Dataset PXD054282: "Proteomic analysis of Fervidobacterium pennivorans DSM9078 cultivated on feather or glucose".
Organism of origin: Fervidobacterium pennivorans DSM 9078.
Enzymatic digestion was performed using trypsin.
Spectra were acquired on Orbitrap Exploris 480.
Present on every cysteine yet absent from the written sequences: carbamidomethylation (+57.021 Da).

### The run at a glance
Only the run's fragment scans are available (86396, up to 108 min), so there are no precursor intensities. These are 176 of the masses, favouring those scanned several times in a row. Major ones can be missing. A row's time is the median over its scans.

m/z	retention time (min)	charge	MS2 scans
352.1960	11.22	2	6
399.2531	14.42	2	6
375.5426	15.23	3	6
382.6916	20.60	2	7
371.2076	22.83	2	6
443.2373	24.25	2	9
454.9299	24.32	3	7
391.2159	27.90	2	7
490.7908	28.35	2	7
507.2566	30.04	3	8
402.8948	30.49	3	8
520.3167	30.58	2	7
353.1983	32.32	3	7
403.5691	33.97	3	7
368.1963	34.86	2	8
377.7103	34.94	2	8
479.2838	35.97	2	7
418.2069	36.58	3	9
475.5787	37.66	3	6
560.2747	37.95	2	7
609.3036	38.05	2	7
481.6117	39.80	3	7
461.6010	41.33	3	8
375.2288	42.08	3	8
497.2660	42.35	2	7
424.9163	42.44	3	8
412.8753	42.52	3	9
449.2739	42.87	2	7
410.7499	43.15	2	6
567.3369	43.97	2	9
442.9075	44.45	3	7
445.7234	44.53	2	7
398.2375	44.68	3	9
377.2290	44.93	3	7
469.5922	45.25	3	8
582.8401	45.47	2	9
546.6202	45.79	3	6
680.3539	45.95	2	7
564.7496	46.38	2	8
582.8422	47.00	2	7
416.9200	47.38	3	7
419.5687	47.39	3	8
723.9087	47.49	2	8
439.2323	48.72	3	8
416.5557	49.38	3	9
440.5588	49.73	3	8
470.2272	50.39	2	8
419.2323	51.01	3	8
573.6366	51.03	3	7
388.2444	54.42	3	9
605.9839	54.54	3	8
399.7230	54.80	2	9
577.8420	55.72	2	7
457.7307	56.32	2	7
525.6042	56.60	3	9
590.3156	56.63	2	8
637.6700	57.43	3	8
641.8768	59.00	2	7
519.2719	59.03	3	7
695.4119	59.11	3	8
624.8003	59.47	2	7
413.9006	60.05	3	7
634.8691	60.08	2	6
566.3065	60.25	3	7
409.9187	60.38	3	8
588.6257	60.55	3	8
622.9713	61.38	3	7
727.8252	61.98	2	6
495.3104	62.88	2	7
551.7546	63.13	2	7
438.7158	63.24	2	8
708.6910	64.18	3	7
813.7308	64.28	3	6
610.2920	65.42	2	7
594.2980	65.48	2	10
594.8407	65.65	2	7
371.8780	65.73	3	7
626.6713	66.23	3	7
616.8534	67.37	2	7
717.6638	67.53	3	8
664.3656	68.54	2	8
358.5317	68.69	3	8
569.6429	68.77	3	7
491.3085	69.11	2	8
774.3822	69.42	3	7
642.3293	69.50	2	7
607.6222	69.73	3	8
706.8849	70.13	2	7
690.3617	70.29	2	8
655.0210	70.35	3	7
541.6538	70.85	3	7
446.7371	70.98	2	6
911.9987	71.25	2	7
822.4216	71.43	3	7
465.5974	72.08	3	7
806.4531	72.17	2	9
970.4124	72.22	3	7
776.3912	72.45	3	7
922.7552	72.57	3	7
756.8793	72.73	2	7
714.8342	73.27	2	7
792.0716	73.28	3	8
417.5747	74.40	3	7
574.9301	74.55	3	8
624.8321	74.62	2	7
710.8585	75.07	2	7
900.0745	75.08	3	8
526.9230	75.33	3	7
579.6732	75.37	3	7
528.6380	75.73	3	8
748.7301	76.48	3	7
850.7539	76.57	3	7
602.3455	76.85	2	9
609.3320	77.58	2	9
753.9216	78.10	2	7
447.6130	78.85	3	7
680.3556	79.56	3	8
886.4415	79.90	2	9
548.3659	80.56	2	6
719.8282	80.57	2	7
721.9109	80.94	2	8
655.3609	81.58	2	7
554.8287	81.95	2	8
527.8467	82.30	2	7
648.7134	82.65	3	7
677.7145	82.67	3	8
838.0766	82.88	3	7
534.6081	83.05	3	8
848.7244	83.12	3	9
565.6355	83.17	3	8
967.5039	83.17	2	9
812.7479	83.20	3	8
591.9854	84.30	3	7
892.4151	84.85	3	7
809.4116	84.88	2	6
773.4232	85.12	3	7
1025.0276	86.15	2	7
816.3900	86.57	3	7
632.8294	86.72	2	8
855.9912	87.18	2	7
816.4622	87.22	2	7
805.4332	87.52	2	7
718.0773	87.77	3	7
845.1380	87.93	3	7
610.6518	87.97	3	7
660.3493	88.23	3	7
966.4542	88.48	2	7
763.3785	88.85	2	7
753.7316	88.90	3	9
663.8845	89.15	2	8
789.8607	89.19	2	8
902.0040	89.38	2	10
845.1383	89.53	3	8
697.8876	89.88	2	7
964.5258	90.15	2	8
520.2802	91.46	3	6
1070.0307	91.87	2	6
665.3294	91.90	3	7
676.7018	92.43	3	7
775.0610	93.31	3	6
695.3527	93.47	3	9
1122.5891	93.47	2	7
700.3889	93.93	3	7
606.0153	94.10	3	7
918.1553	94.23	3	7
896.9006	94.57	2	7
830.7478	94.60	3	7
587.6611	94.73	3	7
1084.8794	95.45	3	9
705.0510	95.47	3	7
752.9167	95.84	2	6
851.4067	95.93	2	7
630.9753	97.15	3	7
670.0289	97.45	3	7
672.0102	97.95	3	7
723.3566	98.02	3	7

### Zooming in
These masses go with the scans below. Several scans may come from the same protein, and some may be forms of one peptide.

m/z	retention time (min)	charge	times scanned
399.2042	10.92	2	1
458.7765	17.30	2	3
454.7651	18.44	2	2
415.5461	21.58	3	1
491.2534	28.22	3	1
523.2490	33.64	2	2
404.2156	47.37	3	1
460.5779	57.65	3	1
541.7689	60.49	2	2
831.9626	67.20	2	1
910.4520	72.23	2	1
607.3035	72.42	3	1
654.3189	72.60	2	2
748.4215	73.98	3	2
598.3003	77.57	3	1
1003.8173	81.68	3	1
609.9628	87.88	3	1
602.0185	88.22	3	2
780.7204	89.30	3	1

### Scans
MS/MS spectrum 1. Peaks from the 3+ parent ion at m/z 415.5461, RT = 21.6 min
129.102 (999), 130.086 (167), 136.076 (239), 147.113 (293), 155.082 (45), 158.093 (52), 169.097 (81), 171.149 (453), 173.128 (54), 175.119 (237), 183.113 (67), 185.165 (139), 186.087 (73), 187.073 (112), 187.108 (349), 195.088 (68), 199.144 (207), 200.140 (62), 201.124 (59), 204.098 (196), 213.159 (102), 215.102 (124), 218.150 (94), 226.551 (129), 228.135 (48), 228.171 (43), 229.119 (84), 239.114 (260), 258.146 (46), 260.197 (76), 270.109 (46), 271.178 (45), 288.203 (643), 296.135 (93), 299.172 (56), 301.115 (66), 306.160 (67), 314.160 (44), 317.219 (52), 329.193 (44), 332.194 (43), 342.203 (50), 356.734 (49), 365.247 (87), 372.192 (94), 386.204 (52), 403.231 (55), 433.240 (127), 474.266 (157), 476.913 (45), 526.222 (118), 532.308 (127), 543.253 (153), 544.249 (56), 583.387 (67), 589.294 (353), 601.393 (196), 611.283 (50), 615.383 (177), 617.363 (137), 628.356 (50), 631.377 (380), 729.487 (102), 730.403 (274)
Peak identities: [(175.119, "y1 +R"), (288.203, "y2 +I"), (403.231, "y3 +D"), (474.266, "y4 +A"), (589.294, "y5 +D"), (200.140, "b2 +AK"), (543.253, "b5 +DNN"), (158.093, "y1-NH3"), (271.178, "y2-NH3"), (386.204, "y3-NH3"), (183.113, "b2-NH3"), (526.222, "b5-NH3")]
Best candidate: AKDNNIDADIR
ID confidence: firm, 99%

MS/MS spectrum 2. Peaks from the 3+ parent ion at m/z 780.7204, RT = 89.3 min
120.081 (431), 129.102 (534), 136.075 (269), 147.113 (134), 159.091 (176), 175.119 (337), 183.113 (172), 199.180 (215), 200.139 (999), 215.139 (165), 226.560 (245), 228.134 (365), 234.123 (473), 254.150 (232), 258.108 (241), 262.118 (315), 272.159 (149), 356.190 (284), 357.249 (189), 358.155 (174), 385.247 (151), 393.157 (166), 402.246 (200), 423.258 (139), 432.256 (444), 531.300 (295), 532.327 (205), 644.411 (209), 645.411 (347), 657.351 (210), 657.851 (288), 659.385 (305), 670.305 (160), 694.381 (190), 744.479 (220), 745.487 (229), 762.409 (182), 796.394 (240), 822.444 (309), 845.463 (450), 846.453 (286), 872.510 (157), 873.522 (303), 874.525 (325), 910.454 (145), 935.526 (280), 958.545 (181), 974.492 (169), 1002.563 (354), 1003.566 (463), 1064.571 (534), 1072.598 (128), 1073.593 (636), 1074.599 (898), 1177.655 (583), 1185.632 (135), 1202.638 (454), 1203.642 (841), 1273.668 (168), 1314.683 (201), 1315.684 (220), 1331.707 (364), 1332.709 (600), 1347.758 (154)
Peak identities: [(175.119, "y1 +R"), (402.246, "y4 +GGI"), (659.385, "y6 +KE"), (845.463, "y7 +W"), (958.545, "y8 +I"), (1273.668, "y11 +AED"), (796.394, "y14++ +FGN"), (910.454, "y16++ +EV"), (974.492, "y17++ +K"), (262.118, "b2 +NF"), (393.157, "b3 +M"), (234.123, "a2"), (228.134, "int(GGI)"), (120.081, "Imm-F"), (159.091, "Imm-W")]
Best candidate: NFMKEVFGNAEDIWKEGGIR
ID confidence: firm, 99%
Likely also present: LTGIIEIQFGTTIR, charge 2, m/z 781.45; its peaks: b2 215.139, b3 272.159, b4 385.247, y7 822.444, y8 935.526, y9 1064.571, b10 1072.598, y10 1177.655, y12 1347.758

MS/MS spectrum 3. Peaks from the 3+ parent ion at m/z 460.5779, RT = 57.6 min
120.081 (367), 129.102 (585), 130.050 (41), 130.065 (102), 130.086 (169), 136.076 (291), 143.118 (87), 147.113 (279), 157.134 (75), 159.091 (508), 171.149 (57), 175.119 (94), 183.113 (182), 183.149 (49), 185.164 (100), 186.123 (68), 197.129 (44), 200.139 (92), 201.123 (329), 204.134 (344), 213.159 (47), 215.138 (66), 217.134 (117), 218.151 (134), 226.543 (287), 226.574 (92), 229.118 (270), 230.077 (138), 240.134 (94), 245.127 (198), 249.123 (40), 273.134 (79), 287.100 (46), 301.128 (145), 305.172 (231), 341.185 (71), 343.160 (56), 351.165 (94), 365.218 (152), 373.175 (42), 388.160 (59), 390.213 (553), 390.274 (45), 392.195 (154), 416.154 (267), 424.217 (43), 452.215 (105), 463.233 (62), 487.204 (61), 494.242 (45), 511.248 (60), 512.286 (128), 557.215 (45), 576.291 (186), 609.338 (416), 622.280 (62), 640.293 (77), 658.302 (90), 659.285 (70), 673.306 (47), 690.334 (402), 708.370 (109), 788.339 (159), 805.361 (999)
Peak identities: nothing assigned
Best candidate: none found
Some peaks fit a peptide that may have been co-isolated: IDNWWGK, charge 2, m/z 459.73; its peaks: y1 147.113, y2 204.134, b2 229.118, b3 343.160, y3 390.213, y4 576.291, y5 690.334, y6 805.361

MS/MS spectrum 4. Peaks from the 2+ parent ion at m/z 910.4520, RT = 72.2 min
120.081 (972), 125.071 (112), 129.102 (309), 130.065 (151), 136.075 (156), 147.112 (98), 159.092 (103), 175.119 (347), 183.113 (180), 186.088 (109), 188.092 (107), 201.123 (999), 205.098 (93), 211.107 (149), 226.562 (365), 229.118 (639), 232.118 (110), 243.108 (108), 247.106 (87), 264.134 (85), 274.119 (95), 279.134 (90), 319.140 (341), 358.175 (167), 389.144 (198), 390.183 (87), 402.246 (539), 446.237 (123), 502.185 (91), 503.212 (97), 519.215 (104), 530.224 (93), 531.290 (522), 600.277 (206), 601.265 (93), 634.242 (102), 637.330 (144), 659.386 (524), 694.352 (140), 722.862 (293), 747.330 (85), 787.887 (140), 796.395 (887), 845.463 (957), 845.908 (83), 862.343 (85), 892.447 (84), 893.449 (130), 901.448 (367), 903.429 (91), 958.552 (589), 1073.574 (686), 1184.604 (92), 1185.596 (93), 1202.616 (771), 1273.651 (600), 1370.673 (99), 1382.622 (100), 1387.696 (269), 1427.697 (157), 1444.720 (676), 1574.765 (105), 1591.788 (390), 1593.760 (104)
Relative to scan 2, this peptide measures about 520.25 Da lighter. Recurring here: that scan's y1, y4, y6, y7, y8, y11 and y14++.
Peak identities: [(175.119, "y1 +R"), (402.246, "y4 +GGI"), (531.290, "y5 +E"), (659.386, "y6 +K"), (845.463, "y7 +W"), (958.552, "y8 +I"), (1073.574, "y9 +D"), (1202.616, "y10 +E"), (1273.651, "y11 +A"), (637.330, "y11++"), (1387.696, "y12 +N"), (694.352, "y12++"), (1444.720, "y13 +G"), (722.862, "y13++"), (1591.788, "y14 +F"), (796.395, "y14++"), (229.118, "b2 +EV"), (747.330, "b7"), (1184.604, "y10-H2O"), (1185.596, "y10-NH3"), (1370.673, "y12-NH3"), (1427.697, "y13-NH3"), (1574.765, "y14-NH3"), (787.887, "y14-NH3++"), (211.107, "b2-H2O"), (358.175, "b3-H2O"), (530.224, "b5-NH3"), (600.277, "b6-H2O"), (601.265, "b6-NH3"), (201.123, "a2"), (901.448, "p-H2O++"), (186.088, "int(NA)"), (205.098, "int(FG)"), (243.108, "int(GNA)"), (319.140, "int(FGN)"), (120.081, "Imm-F"), (159.092, "Imm-W")]
Best candidate: EVFGNAEDIWKEGGIR
ID confidence: firm, 99%

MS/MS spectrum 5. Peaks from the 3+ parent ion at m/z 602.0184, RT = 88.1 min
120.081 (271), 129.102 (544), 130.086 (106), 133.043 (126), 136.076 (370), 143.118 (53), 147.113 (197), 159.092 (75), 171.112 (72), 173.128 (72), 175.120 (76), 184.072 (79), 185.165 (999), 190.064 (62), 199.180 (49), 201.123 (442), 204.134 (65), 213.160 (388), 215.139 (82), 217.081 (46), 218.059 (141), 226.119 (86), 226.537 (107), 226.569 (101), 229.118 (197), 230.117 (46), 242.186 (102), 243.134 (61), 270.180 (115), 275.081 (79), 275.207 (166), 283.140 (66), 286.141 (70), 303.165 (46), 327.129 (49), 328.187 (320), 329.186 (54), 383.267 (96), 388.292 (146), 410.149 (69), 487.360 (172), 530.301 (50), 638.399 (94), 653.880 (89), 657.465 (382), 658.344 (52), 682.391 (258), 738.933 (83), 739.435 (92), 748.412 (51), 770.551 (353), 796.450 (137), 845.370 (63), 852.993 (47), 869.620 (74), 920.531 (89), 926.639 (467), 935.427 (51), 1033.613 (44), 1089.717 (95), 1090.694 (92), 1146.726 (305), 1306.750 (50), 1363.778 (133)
Peak identities: [(147.113, "y1 +K"), (275.207, "y2 +K"), (388.292, "y3 +L"), (487.360, "y4 +V"), (657.465, "y6 +GI"), (770.551, "y7 +I"), (869.620, "y8 +V"), (926.639, "y9 +G"), (1146.726, "y11 +GY"), (1306.750, "y12 +C"), (653.880, "y12++"), (1363.778, "y13 +G"), (682.391, "y13++"), (738.933, "y14++ +I"), (796.450, "y15++ +D"), (852.993, "y16++ +L"), (213.160, "b2 +VL"), (328.187, "b3 +D"), (935.427, "b9"), (129.102, "y1-H2O"), (130.086, "y1-NH3"), (185.165, "a2"), (143.118, "int(IG-CO)"), (171.112, "int(IG)"), (190.064, "int(GC-CO)"), (201.123, "int(LD-CO)"), (218.059, "int(GC)"), (229.118, "int(LD)"), (242.186, "int(LK)"), (270.180, "int(GVI)"), (275.081, "int(GCG)"), (286.141, "int(DIG)"), (383.267, "int(VIGI)"), (133.043, "Imm-C(cam)"), (136.076, "Imm-Y"), (739.435, "y14++ isotope")]
Best candidate: VLDIGCGYGVIGIVLKK
ID confidence: firm, 99%

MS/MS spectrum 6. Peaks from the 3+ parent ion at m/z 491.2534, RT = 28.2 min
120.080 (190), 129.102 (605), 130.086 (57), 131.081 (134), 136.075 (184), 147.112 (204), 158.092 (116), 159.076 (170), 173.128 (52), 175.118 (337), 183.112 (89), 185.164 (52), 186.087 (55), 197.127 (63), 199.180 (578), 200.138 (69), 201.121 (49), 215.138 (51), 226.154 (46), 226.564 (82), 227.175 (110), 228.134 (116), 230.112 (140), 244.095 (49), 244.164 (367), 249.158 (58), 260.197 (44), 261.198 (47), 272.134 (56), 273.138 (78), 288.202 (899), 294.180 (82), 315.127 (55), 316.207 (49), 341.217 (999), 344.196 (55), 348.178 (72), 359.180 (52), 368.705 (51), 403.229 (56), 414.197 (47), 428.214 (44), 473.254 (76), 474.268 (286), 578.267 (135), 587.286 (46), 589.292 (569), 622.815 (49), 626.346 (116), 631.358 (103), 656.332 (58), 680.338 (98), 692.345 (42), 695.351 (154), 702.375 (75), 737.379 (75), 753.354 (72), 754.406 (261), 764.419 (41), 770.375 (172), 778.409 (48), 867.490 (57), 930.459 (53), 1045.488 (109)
Against scan 1, the neutral mass is about 227.12 Da heavier. The peaks in common include scan 1's y1, y2, y3, y4 and y5. Shifted by that mass: that scan's b5 to 770.375 (b7 here).
Peak identities: [(175.118, "y1 +R"), (288.202, "y2 +I"), (403.229, "y3 +D"), (474.268, "y4 +A"), (589.292, "y5 +D"), (702.375, "y6 +I"), (930.459, "y8 +NN"), (1045.488, "y9 +D"), (622.815, "y11++ +AK"), (228.134, "b2 +IN"), (656.332, "b6"), (770.375, "b7 +N"), (158.092, "y1-NH3"), (753.354, "b7-NH3"), (200.138, "a2"), (414.197, "int(NIDA)")]
Best candidate: INAKDNNIDADIR
ID confidence: firm, 99%

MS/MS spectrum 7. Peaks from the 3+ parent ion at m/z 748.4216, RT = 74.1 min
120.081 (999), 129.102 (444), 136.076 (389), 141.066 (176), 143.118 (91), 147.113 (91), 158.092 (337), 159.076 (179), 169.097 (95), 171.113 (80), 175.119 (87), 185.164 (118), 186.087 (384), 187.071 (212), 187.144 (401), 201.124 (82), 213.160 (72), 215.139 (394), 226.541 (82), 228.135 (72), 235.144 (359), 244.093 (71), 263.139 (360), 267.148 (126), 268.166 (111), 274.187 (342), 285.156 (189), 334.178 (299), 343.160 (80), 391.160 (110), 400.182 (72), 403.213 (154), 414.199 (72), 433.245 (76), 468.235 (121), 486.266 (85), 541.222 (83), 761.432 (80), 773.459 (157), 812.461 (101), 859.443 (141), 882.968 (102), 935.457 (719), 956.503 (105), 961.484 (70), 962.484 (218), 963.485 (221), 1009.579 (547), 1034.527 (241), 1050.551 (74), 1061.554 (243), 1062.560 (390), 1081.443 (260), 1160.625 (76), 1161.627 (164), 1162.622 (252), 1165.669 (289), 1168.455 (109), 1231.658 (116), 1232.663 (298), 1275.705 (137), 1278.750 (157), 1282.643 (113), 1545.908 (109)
Peak identities: [(175.119, "y1 +R"), (274.187, "y2 +V"), (486.266, "y4 +PD"), (1009.579, "y9"), (1165.669, "y11 +GV"), (1278.750, "y12 +I"), (1545.908, "y15 +PAV"), (773.459, "y15++"), (186.087, "b2 +NA"), (285.156, "b3 +V"), (400.182, "b4 +D"), (267.148, "b3-H2O"), (1061.554, "b11-NH3"), (158.092, "a2"), (268.166, "int(PAV)"), (343.160, "int(DLN)"), (414.199, "int(DLNA)")]
Best candidate: NAVDLNAPAVIGVPANKLPDVR
ID confidence: good, 90%
Likely also present: GEFFNEFVIKVPENYREK, charge 3, m/z 749.05; its peaks: y1 147.113, b2 187.071, y7 935.457, y8 1034.527, y9 1162.622, y10 1275.705

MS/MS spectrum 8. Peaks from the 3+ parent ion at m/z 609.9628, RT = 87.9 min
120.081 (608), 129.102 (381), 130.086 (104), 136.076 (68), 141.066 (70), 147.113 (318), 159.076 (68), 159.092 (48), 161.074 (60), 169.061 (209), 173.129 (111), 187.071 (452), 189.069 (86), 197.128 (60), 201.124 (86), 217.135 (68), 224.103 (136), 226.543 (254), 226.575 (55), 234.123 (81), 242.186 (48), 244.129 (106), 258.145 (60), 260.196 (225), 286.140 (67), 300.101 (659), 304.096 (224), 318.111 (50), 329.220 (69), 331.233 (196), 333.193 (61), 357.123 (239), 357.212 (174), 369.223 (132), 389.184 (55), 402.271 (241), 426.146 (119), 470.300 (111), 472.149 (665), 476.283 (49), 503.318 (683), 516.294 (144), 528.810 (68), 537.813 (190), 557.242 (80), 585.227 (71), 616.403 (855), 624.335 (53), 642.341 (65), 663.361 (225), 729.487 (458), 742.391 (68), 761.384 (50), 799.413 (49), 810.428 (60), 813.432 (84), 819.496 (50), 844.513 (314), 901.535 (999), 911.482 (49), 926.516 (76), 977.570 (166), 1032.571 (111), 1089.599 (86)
Relative to scan 2, the neutral mass is about 512.27 Da lighter. Shifted by that mass: scan 2's y6 to 147.113 (y1 here), y7 to 333.193 (y2 here), y11 to 761.384 (y6 here).
Peak identities: [(147.113, "y1 +K"), (333.193, "y2 +W"), (761.384, "y6"), (129.102, "y1-H2O"), (130.086, "y1-NH3"), (234.123, "a2"), (120.081, "Imm-F"), (159.092, "Imm-W")]
Best candidate: NFMKEVFGNAEDIWK
ID confidence: tentative, 60%
Competing matches: VPYLTNDETWDSFLK (speculative, 10%)
More than one sequence is compatible with the scan.
Likely also present: SLKFPMTNTFFFPPR, charge 3, m/z 610.65; its peaks: b2 201.124, b3 329.220, y3 369.223, b4 476.283, y4 516.294, y5 663.361, y6 810.428, y7 911.482

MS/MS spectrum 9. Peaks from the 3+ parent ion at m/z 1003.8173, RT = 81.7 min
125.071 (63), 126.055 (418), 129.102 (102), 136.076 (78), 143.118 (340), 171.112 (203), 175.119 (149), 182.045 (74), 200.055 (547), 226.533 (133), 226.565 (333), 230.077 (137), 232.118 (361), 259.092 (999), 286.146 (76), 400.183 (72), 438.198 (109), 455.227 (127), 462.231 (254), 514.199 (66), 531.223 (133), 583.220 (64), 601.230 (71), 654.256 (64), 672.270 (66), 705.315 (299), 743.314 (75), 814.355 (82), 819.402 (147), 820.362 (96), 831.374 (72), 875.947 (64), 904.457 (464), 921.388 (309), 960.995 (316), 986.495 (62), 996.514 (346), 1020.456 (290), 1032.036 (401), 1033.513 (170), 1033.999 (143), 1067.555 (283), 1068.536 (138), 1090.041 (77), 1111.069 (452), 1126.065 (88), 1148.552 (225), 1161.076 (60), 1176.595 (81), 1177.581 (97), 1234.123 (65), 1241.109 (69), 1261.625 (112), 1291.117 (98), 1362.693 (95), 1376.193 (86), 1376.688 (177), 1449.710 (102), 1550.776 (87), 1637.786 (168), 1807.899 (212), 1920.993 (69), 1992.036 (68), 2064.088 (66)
Peak identities: nothing assigned
Best candidate: none found

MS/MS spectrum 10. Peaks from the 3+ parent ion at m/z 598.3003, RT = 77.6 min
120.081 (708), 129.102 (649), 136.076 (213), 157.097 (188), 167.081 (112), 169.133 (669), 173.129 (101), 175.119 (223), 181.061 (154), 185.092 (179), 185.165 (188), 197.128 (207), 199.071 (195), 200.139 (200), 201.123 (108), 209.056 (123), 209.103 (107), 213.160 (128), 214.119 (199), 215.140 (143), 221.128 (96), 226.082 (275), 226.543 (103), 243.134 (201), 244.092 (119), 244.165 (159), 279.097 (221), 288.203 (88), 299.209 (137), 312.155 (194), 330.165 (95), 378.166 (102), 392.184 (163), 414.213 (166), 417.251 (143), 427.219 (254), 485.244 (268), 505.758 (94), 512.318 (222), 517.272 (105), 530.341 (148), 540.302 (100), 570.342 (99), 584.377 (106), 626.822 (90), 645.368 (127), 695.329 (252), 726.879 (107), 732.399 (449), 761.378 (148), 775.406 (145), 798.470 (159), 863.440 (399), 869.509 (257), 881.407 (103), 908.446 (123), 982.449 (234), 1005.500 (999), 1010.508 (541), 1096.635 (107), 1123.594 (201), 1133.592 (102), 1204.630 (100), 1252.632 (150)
Peak identities: [(175.119, "y1 +R"), (530.341, "y4 +INK"), (645.368, "y5 +D"), (732.399, "y6 +S"), (863.440, "y7 +M"), (1010.508, "y8 +F"), (505.758, "y8++"), (1123.594, "y9 +I"), (1252.632, "y10 +E"), (626.822, "y10++"), (726.879, "y12++ +SI"), (775.406, "y13++ +P"), (517.272, "y13+++"), (244.092, "b2 +EN"), (226.082, "b2-H2O"), (312.155, "int(SIE-H2O)"), (330.165, "int(SIE)"), (427.219, "int(PSIE)"), (540.302, "int(PSIEI)"), (120.081, "Imm-F")]
Best candidate: ENPSIEIFMSDINKR
ID confidence: firm, 99%
Likely also present: VGGLADVVGALPK, charge 2, m/z 598.36; its peaks: b2 157.097, b3 214.119, y2 244.165, y6 584.377, y8 798.470, y9 869.509, y12 1096.635

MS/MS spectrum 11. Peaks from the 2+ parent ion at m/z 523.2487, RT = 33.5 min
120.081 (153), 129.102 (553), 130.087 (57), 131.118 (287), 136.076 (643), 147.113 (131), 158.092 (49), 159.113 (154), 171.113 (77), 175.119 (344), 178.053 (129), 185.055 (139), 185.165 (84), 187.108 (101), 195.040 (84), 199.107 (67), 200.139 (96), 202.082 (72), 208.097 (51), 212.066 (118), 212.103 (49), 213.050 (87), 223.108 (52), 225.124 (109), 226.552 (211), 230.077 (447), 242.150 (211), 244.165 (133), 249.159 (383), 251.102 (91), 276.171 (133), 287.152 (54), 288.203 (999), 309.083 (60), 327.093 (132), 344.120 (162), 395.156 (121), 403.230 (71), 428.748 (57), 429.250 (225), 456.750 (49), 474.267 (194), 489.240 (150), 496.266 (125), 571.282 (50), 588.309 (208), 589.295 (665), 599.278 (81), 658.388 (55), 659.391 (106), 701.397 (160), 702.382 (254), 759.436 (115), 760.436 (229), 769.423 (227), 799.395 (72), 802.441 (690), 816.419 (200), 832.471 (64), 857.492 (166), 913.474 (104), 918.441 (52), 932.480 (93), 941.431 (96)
Against scan 1, this peptide measures about 199.13 Da lighter. Recurring here: that scan's y1, y2, y3, y4 and y5. Shifted by that mass: scan 1's b5 to 344.120 (b3 here).
Peak identities: [(175.119, "y1 +R"), (288.203, "y2 +I"), (403.230, "y3 +D"), (474.267, "y4 +A"), (589.295, "y5 +D"), (702.382, "y6 +I"), (816.419, "y7 +N"), (230.077, "b2 +DN"), (344.120, "b3 +N"), (158.092, "y1-NH3"), (571.282, "y5-H2O"), (799.395, "y7-NH3"), (212.066, "b2-H2O"), (213.050, "b2-NH3"), (327.093, "b3-NH3"), (202.082, "a2")]
Best candidate: DNNIDADIR
ID confidence: firm, 99%

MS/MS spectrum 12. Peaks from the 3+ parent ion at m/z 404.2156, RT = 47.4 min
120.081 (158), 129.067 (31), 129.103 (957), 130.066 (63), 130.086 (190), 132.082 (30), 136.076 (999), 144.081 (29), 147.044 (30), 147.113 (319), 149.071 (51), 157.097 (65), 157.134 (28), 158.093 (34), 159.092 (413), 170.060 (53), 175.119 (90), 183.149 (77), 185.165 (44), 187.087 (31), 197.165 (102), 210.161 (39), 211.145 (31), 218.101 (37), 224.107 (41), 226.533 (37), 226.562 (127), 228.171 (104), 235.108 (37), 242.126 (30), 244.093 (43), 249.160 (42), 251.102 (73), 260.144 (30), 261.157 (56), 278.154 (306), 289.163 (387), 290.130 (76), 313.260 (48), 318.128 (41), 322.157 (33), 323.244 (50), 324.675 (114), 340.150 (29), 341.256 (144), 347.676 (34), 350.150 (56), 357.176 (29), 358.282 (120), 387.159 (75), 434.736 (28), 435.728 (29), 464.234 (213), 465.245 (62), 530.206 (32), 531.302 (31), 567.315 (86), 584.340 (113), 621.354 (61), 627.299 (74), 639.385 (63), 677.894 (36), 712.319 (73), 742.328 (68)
Peak identities: [(147.113, "y1 +K"), (278.154, "y2 +M"), (464.234, "y3 +W"), (627.299, "y4 +Y"), (742.328, "y5 +D"), (228.171, "b2 +KV"), (341.256, "b3 +L"), (584.340, "b5 +QD"), (129.103, "y1-H2O"), (130.086, "y1-NH3"), (260.144, "y2-H2O"), (224.107, "y3-NH3++"), (210.161, "b2-H2O"), (211.145, "b2-NH3"), (323.244, "b3-H2O"), (567.315, "b5-NH3"), (313.260, "a3"), (244.093, "int(QD)"), (318.128, "int(WM)"), (322.157, "int(YW-CO)"), (350.150, "int(YW)"), (357.176, "int(LQD)"), (136.076, "Imm-Y"), (159.092, "Imm-W")]
Best candidate: KVLQDYWMK
ID confidence: firm, 99%

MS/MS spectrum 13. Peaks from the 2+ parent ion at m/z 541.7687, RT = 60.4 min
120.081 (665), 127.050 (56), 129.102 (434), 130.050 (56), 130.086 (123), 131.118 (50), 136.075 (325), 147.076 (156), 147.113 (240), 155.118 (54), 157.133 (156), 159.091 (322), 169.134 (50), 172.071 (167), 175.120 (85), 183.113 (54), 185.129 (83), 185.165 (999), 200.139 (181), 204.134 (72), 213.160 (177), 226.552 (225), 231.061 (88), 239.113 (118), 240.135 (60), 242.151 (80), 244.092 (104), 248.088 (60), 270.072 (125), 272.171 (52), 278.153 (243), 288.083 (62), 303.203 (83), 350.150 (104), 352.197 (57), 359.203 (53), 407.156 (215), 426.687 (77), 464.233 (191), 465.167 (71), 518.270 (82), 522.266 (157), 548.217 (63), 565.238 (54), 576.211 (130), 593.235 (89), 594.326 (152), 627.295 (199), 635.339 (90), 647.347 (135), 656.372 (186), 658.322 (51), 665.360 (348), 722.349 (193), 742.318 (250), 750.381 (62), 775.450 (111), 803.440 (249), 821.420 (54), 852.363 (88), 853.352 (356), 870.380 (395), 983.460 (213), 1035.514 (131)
Relative to scan 12, this peptide measures about 128.10 Da lighter. Recurring here: that scan's y1, y2, y3, y4 and y5. Shifted by that mass: that scan's b3 to 213.160 (b2 here).
Peak identities: [(147.113, "y1 +K"), (278.153, "y2 +M"), (464.233, "y3 +W"), (627.295, "y4 +Y"), (742.318, "y5 +D"), (870.380, "y6 +Q"), (983.460, "y7 +L"), (213.160, "b2 +VL"), (129.102, "y1-H2O"), (130.086, "y1-NH3"), (852.363, "y6-H2O"), (853.352, "y6-NH3"), (426.687, "y6-H2O++"), (185.165, "a2"), (242.151, "int(LQ)"), (244.092, "int(QD)"), (350.150, "int(YW)"), (407.156, "int(QDY)"), (593.235, "int(QDYW)"), (136.075, "Imm-Y"), (159.091, "Imm-W")]
Best candidate: VLQDYWMK
ID confidence: firm, 99%
Likely also present: LAFEKGEVDIYSPR, charge 3, m/z 541.95; its peaks: y1 175.120, b2 185.129, y2 272.171, y3 359.203, y4 522.266, y6 750.381, y9 1035.514

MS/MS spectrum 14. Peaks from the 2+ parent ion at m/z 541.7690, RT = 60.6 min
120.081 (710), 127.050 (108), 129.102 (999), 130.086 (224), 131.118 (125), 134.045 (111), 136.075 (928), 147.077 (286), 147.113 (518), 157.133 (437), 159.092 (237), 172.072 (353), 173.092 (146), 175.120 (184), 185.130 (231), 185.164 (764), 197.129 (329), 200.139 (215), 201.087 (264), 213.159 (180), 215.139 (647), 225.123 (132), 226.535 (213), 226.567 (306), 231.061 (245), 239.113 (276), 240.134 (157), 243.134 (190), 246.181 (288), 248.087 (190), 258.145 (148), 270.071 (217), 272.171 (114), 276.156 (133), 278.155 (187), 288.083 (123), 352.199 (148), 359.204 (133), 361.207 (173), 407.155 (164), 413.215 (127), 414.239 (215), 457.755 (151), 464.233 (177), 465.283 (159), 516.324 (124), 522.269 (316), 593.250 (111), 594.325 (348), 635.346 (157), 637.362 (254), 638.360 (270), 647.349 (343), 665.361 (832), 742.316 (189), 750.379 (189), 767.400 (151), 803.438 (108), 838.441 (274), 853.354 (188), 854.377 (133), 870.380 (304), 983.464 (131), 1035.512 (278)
The same precursor as scan 13 and at about the same time. Recurring here: scan 13's b2, y1, y2, y3, y5, y6 and y7.
Peak identities: [(147.113, "y1 +K"), (278.155, "y2 +M"), (464.233, "y3 +W"), (742.316, "y5 +DY"), (870.380, "y6 +Q"), (983.464, "y7 +L"), (213.159, "b2 +VL"), (129.102, "y1-H2O"), (130.086, "y1-NH3"), (853.354, "y6-NH3"), (185.164, "a2"), (407.155, "int(QDY)"), (136.075, "Imm-Y"), (159.092, "Imm-W")]
Best candidate: VLQDYWMK
ID confidence: firm, 99%
Likely also present: LAFEKGEVDIYSPR, charge 3, m/z 541.95; its peaks: y1 175.120, b2 185.130, y2 272.171, y3 359.204, y4 522.269, y5 635.346, y6 750.379, y9 1035.512

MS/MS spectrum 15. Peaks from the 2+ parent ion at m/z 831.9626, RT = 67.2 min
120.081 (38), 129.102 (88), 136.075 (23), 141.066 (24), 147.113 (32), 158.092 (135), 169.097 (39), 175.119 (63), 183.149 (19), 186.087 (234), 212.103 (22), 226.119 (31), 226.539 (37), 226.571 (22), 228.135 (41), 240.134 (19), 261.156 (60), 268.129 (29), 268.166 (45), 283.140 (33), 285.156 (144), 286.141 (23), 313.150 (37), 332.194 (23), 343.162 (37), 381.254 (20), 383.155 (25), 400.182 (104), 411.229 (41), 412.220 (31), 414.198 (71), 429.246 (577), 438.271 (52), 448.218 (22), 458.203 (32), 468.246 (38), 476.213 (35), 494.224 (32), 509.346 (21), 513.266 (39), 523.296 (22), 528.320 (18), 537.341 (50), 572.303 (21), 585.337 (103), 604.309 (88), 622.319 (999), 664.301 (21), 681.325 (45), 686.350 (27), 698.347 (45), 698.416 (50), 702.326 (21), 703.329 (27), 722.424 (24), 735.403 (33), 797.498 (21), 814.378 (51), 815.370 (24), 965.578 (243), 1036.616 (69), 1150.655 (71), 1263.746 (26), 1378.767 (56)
Relative to scan 7, this peptide measures about 580.33 Da lighter. The peaks in common include scan 7's b2, b3 and b4. Shifted by that mass: that scan's y9 to 429.246 (y4 here), y11 to 585.337 (y6 here), y12 to 698.416 (y7 here), y15 to 965.578 (y10 here).
Peak identities: [(147.113, "y1 +K"), (261.156, "y2 +N"), (332.194, "y3 +A"), (429.246, "y4 +P"), (528.320, "y5 +V"), (585.337, "y6 +G"), (698.416, "y7 +I"), (965.578, "y10 +PAV"), (1036.616, "y11 +A"), (1150.655, "y12 +N"), (1263.746, "y13 +L"), (1378.767, "y14 +D"), (186.087, "b2 +NA"), (285.156, "b3 +V"), (400.182, "b4 +D"), (513.266, "b5 +L"), (698.347, "b7 +NA"), (129.102, "y1-H2O"), (412.220, "y4-NH3"), (268.129, "b3-NH3"), (383.155, "b4-NH3"), (681.325, "b7-NH3"), (158.092, "a2"), (169.097, "int(AP)"), (228.135, "int(LN)"), (240.134, "int(APA)"), (268.166, "int(PAV)"), (283.140, "int(NAP)"), (286.141, "int(AVD)"), (343.162, "int(DLN)"), (414.198, "int(DLNA)"), (438.271, "int(PAVIG)"), (537.341, "int(PAVIGV)")]
Best candidate: NAVDLNAPAVIGVPANK
ID confidence: firm, 99%

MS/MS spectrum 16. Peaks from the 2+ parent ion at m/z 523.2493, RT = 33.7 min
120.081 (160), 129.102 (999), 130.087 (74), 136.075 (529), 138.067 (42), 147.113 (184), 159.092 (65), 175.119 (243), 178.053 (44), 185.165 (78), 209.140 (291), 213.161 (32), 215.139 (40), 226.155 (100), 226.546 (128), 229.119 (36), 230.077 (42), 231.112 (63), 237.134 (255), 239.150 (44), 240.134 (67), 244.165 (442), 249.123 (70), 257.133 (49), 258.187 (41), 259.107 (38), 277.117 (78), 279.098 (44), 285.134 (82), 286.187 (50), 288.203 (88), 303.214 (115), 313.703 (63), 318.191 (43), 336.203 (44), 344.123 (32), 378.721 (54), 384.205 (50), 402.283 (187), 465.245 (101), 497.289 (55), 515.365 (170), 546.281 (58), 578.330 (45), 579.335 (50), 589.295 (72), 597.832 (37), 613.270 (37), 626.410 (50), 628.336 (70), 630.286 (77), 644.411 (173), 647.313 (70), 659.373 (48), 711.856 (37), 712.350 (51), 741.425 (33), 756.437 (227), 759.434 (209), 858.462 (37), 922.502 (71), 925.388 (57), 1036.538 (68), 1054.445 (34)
Same precursor as scan 11 and at about the same time. Recurring here: that scan's b2, b3, y1, y2 and y5.
Peak identities: [(175.119, "y1 +R"), (288.203, "y2 +I"), (589.295, "y5 +DAD"), (230.077, "b2 +DN"), (344.123, "b3 +N")]
Best candidate: DNNIDADIR
ID confidence: good, 90%
Likely also present: KQFENYDELVKR, charge 3, m/z 523.61; its peaks: y2 303.214, y3 402.283, y4 515.365, y5 644.411, b5 647.313, y6 759.434, y7 922.502, y8 1036.538, b8 1054.445

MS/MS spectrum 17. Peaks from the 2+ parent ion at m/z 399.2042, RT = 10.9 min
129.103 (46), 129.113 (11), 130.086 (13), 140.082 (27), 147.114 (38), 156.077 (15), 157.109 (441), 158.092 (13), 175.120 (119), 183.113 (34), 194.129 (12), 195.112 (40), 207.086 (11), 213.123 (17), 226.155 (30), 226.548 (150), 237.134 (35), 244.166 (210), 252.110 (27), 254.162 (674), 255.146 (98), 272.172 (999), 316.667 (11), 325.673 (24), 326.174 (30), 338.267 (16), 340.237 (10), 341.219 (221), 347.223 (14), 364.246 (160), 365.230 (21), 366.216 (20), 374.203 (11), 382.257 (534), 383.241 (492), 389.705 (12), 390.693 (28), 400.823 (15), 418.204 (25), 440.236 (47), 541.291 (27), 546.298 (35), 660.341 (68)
Peak identities: [(175.120, "y1 +R"), (418.204, "y4 +GGE"), (546.298, "y5 +K"), (660.341, "y6 +N"), (252.110, "b2 +HN"), (157.109, "y1-H2O"), (158.092, "y1-NH3"), (390.693, "p-NH3++"), (129.113, "Imm-R")]
Best candidate: HNKGGER
ID confidence: tentative, 60%

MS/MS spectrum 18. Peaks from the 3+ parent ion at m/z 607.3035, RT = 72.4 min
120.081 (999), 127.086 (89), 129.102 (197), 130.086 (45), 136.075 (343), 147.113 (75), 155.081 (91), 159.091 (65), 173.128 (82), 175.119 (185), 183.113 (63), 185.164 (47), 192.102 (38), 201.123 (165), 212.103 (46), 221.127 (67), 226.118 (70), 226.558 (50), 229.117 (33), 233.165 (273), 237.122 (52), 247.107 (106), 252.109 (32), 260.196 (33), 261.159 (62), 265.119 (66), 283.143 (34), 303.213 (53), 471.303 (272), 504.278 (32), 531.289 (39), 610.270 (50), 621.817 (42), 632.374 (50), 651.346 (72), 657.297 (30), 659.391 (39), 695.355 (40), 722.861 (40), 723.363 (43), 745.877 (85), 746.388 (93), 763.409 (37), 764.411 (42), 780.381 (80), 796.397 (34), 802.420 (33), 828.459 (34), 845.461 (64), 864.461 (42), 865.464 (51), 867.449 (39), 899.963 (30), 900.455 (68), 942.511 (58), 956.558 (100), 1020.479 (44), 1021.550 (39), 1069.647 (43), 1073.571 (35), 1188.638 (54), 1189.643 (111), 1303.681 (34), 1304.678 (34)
The same neutral mass as scan 4, in a different charge state and at about the same time. Shared peaks include that scan's b2, y1, y5, y7, y9, y13++ and y14++.
Peak identities: [(175.119, "y1 +R"), (531.289, "y5"), (845.461, "y7 +WK"), (1073.571, "y9 +DI"), (722.861, "y13++"), (796.397, "y14++ +F"), (229.117, "b2 +EV"), (201.123, "a2"), (120.081, "Imm-F"), (159.091, "Imm-W"), (723.363, "y13++ isotope")]
Best candidate: EVFGNAEDIWKEGGIR
ID confidence: good, 90%

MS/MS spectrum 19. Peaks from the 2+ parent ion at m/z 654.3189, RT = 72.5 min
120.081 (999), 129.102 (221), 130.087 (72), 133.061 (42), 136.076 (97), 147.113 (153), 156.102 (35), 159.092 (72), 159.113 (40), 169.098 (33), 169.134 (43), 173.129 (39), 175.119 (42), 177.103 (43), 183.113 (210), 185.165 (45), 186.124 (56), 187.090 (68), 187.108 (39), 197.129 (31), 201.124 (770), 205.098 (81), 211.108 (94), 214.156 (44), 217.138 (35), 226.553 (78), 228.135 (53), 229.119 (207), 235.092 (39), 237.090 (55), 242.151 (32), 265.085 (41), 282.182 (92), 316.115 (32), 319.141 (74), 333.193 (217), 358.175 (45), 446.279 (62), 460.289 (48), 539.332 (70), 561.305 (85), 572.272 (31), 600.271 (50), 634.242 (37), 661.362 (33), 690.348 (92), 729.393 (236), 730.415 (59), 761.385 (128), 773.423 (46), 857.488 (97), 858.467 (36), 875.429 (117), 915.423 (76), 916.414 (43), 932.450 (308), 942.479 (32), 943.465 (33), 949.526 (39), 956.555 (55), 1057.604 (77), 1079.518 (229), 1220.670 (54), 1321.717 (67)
Compared with scan 18, the neutral mass is about 512.27 Da lighter. The peaks in common include scan 18's b2. Shifted by that mass: that scan's y7 to 333.193 (y2 here), y9 to 561.305 (y4 here).
Peak identities: [(147.113, "y1 +K"), (333.193, "y2 +W"), (446.279, "y3 +I"), (561.305, "y4 +D"), (690.348, "y5 +E"), (761.385, "y6 +A"), (875.429, "y7 +N"), (932.450, "y8 +G"), (1079.518, "y9 +F"), (229.119, "b2 +EV"), (129.102, "y1-H2O"), (130.087, "y1-NH3"), (915.423, "y8-NH3"), (211.108, "b2-H2O"), (358.175, "b3-H2O"), (201.124, "a2"), (177.103, "int(FG-CO)"), (205.098, "int(FG)"), (316.115, "int(AED)"), (319.141, "int(FGN)"), (120.081, "Imm-F"), (159.092, "Imm-W")]
Best candidate: EVFGNAEDIWK
ID confidence: firm, 99%
Likely also present: VSLVQLTYTVKPGDTLAR, charge 3, m/z 654.37; its peaks: y1 175.119, b2 187.108, y4 460.289, y7 729.393, y8 857.488, y9 956.555, y10 1057.604, y11 1220.670, y12 1321.717

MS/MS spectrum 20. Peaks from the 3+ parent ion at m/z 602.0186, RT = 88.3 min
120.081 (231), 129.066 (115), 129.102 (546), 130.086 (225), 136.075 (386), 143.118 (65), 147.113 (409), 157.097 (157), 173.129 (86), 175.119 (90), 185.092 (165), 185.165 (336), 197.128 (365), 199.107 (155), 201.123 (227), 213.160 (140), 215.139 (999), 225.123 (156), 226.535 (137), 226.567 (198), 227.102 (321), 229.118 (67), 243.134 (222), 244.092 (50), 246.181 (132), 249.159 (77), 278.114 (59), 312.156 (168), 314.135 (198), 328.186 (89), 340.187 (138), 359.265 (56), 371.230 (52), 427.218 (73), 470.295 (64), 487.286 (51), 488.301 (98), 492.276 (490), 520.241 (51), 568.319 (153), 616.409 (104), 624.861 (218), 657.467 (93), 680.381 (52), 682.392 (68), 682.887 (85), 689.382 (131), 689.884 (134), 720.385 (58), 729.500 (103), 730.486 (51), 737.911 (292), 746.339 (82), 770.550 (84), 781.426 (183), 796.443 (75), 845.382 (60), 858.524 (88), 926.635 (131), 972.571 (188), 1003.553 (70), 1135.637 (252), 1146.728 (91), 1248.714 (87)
Same precursor as scan 5 and at about the same time. The peaks in common include scan 5's b3, y1, y6, y7, y9, y11, y13++ and y15++.
Peak identities: [(147.113, "y1 +K"), (657.467, "y6"), (770.550, "y7 +I"), (926.635, "y9 +GV"), (1146.728, "y11 +GY"), (682.392, "y13++ +GC"), (796.443, "y15++ +DI"), (213.160, "b2 +VL"), (328.186, "b3 +D"), (129.102, "y1-H2O"), (130.086, "y1-NH3"), (185.165, "a2"), (278.114, "int(GYG)"), (136.075, "Imm-Y")]
Best candidate: VLDIGCGYGVIGIVLKK
ID confidence: firm, 99%
Likely also present: EISPELYNEIKELVK, charge 3, m/z 602.00; its peaks: b2 243.134, y2 246.181, y3 359.265, b4 427.218, y7 858.524, y8 972.571, y9 1135.637, y10 1248.714

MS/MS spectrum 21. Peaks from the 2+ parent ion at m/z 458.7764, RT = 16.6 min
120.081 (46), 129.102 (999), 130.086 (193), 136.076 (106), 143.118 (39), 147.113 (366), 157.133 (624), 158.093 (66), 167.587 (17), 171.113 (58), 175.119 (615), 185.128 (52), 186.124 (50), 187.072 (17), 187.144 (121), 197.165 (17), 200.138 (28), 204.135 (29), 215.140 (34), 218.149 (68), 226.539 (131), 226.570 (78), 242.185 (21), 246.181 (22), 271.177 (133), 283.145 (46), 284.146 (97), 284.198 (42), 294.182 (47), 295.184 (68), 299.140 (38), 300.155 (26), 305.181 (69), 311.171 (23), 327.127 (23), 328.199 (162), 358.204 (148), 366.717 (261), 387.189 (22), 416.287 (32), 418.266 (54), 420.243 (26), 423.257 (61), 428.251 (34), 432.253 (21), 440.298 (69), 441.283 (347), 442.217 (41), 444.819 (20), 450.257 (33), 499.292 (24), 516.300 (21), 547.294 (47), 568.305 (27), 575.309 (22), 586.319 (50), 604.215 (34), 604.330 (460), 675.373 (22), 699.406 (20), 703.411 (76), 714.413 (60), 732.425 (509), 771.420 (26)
Peak identities: [(147.113, "y1 +K"), (218.149, "y2 +A"), (305.181, "y3 +S"), (418.266, "y4 +L"), (604.330, "y6 +GE"), (732.425, "y7 +K"), (366.717, "y7++"), (423.257, "y8++ +I"), (185.128, "b2 +AI"), (499.292, "b5 +KGE"), (699.406, "b7 +LS"), (129.102, "y1-H2O"), (130.086, "y1-NH3"), (200.138, "y2-H2O"), (586.319, "y6-H2O"), (714.413, "y7-H2O"), (358.204, "y7-NH3++"), (157.133, "a2"), (186.124, "int(KG)"), (187.072, "int(GE)"), (242.185, "int(IK)"), (300.155, "int(GEL)"), (387.189, "int(GELS)"), (428.251, "int(IKGE)")]
Best candidate: AIKGELSAK
ID confidence: firm, 99%

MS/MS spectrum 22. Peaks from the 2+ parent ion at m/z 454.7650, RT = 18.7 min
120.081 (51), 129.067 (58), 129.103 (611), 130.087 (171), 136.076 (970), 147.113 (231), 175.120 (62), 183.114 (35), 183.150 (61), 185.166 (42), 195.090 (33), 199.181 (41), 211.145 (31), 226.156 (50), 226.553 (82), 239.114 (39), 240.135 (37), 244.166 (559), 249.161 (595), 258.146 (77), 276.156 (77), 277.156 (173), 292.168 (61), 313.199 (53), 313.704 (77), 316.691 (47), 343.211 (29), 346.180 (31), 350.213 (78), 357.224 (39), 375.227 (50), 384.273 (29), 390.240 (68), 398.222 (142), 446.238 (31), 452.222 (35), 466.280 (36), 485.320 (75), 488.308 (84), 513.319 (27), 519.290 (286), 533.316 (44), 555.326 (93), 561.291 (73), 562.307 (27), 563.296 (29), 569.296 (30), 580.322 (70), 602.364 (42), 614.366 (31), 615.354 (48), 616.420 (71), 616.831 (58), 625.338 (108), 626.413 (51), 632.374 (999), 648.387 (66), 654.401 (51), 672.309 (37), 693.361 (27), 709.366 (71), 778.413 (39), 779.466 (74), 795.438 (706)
Peak identities: [(276.156, "y2 +KE"), (519.290, "y4 +SR"), (632.374, "y5 +L"), (316.691, "y5++"), (795.438, "y6 +Y"), (398.222, "y6++"), (277.156, "b2 +IY"), (390.240, "b3 +L"), (258.146, "y2-H2O"), (614.366, "y5-H2O"), (778.413, "y6-NH3"), (249.161, "a2"), (357.224, "int(LSR)"), (485.320, "int(LSRK)"), (136.076, "Imm-Y")]
Best candidate: IYLSRKE
ID confidence: tentative, 50%
Likely also present: IIRDGVENYRK, charge 3, m/z 454.92; its peaks: y1 147.113, y3 466.280, b5 555.326, y4 580.322, y5 709.366

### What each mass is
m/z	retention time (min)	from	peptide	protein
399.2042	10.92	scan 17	HNKGGER (uncertain)	16S RNA G1207 methylase RsmC (H9UDY3), if the peptide is right
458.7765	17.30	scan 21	AIKGELSAK	Carbohydrate ABC transporter substrate-binding protein, CUT1 family (H9UC82)
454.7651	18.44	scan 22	IYLSRKE (uncertain)	16S RNA G1207 methylase RsmC (H9UDY3), if the peptide is right
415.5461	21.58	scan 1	AKDNNIDADIR	16S RNA G1207 methylase RsmC (H9UDY3)
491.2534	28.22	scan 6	INAKDNNIDADIR	16S RNA G1207 methylase RsmC (H9UDY3)
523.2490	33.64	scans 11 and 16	DNNIDADIR	16S RNA G1207 methylase RsmC (H9UDY3)
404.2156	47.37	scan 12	KVLQDYWMK	Carbohydrate ABC transporter substrate-binding protein, CUT1 family (H9UC82)
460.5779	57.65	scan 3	no label	-
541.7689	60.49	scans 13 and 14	VLQDYWMK	Carbohydrate ABC transporter substrate-binding protein, CUT1 family (H9UC82)
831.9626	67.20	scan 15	NAVDLNAPAVIGVPANK	Carbohydrate ABC transporter substrate-binding protein, CUT1 family (H9UC82)
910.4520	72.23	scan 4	EVFGNAEDIWKEGGIR	16S RNA G1207 methylase RsmC (H9UDY3)
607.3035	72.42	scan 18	EVFGNAEDIWKEGGIR	16S RNA G1207 methylase RsmC (H9UDY3)
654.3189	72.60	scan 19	EVFGNAEDIWK	16S RNA G1207 methylase RsmC (H9UDY3)
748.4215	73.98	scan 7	NAVDLNAPAVIGVPANKLPDVR	Carbohydrate ABC transporter substrate-binding protein, CUT1 family (H9UC82)
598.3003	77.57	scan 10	ENPSIEIFMSDINKR	16S RNA G1207 methylase RsmC (H9UDY3)
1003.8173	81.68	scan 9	no label	-
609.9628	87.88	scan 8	NFMKEVFGNAEDIWK (uncertain)	16S RNA G1207 methylase RsmC (H9UDY3), if the peptide is right
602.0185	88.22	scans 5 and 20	VLDIGCGYGVIGIVLKK	16S RNA G1207 methylase RsmC (H9UDY3)
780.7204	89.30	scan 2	NFMKEVFGNAEDIWKEGGIR	16S RNA G1207 methylase RsmC (H9UDY3)

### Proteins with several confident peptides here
- Scans 1, 2, 4, 5, 6, 10, 11, 16, 18, 19 and 20: 8 peptides of 16S RNA G1207 methylase RsmC (Ferpe_1668, H9UDY3). These scans cover residues 82-113, 120-132 and 193-212 of its 219 residues. Scans 8, 17 and 22 may belong here too.
- Scans 7, 12, 13, 14, 15 and 21: 5 peptides of Carbohydrate ABC transporter substrate-binding protein, CUT1 family (Ferpe_1016, H9UC82). These scans cover residues 360-399 of its 415 residues.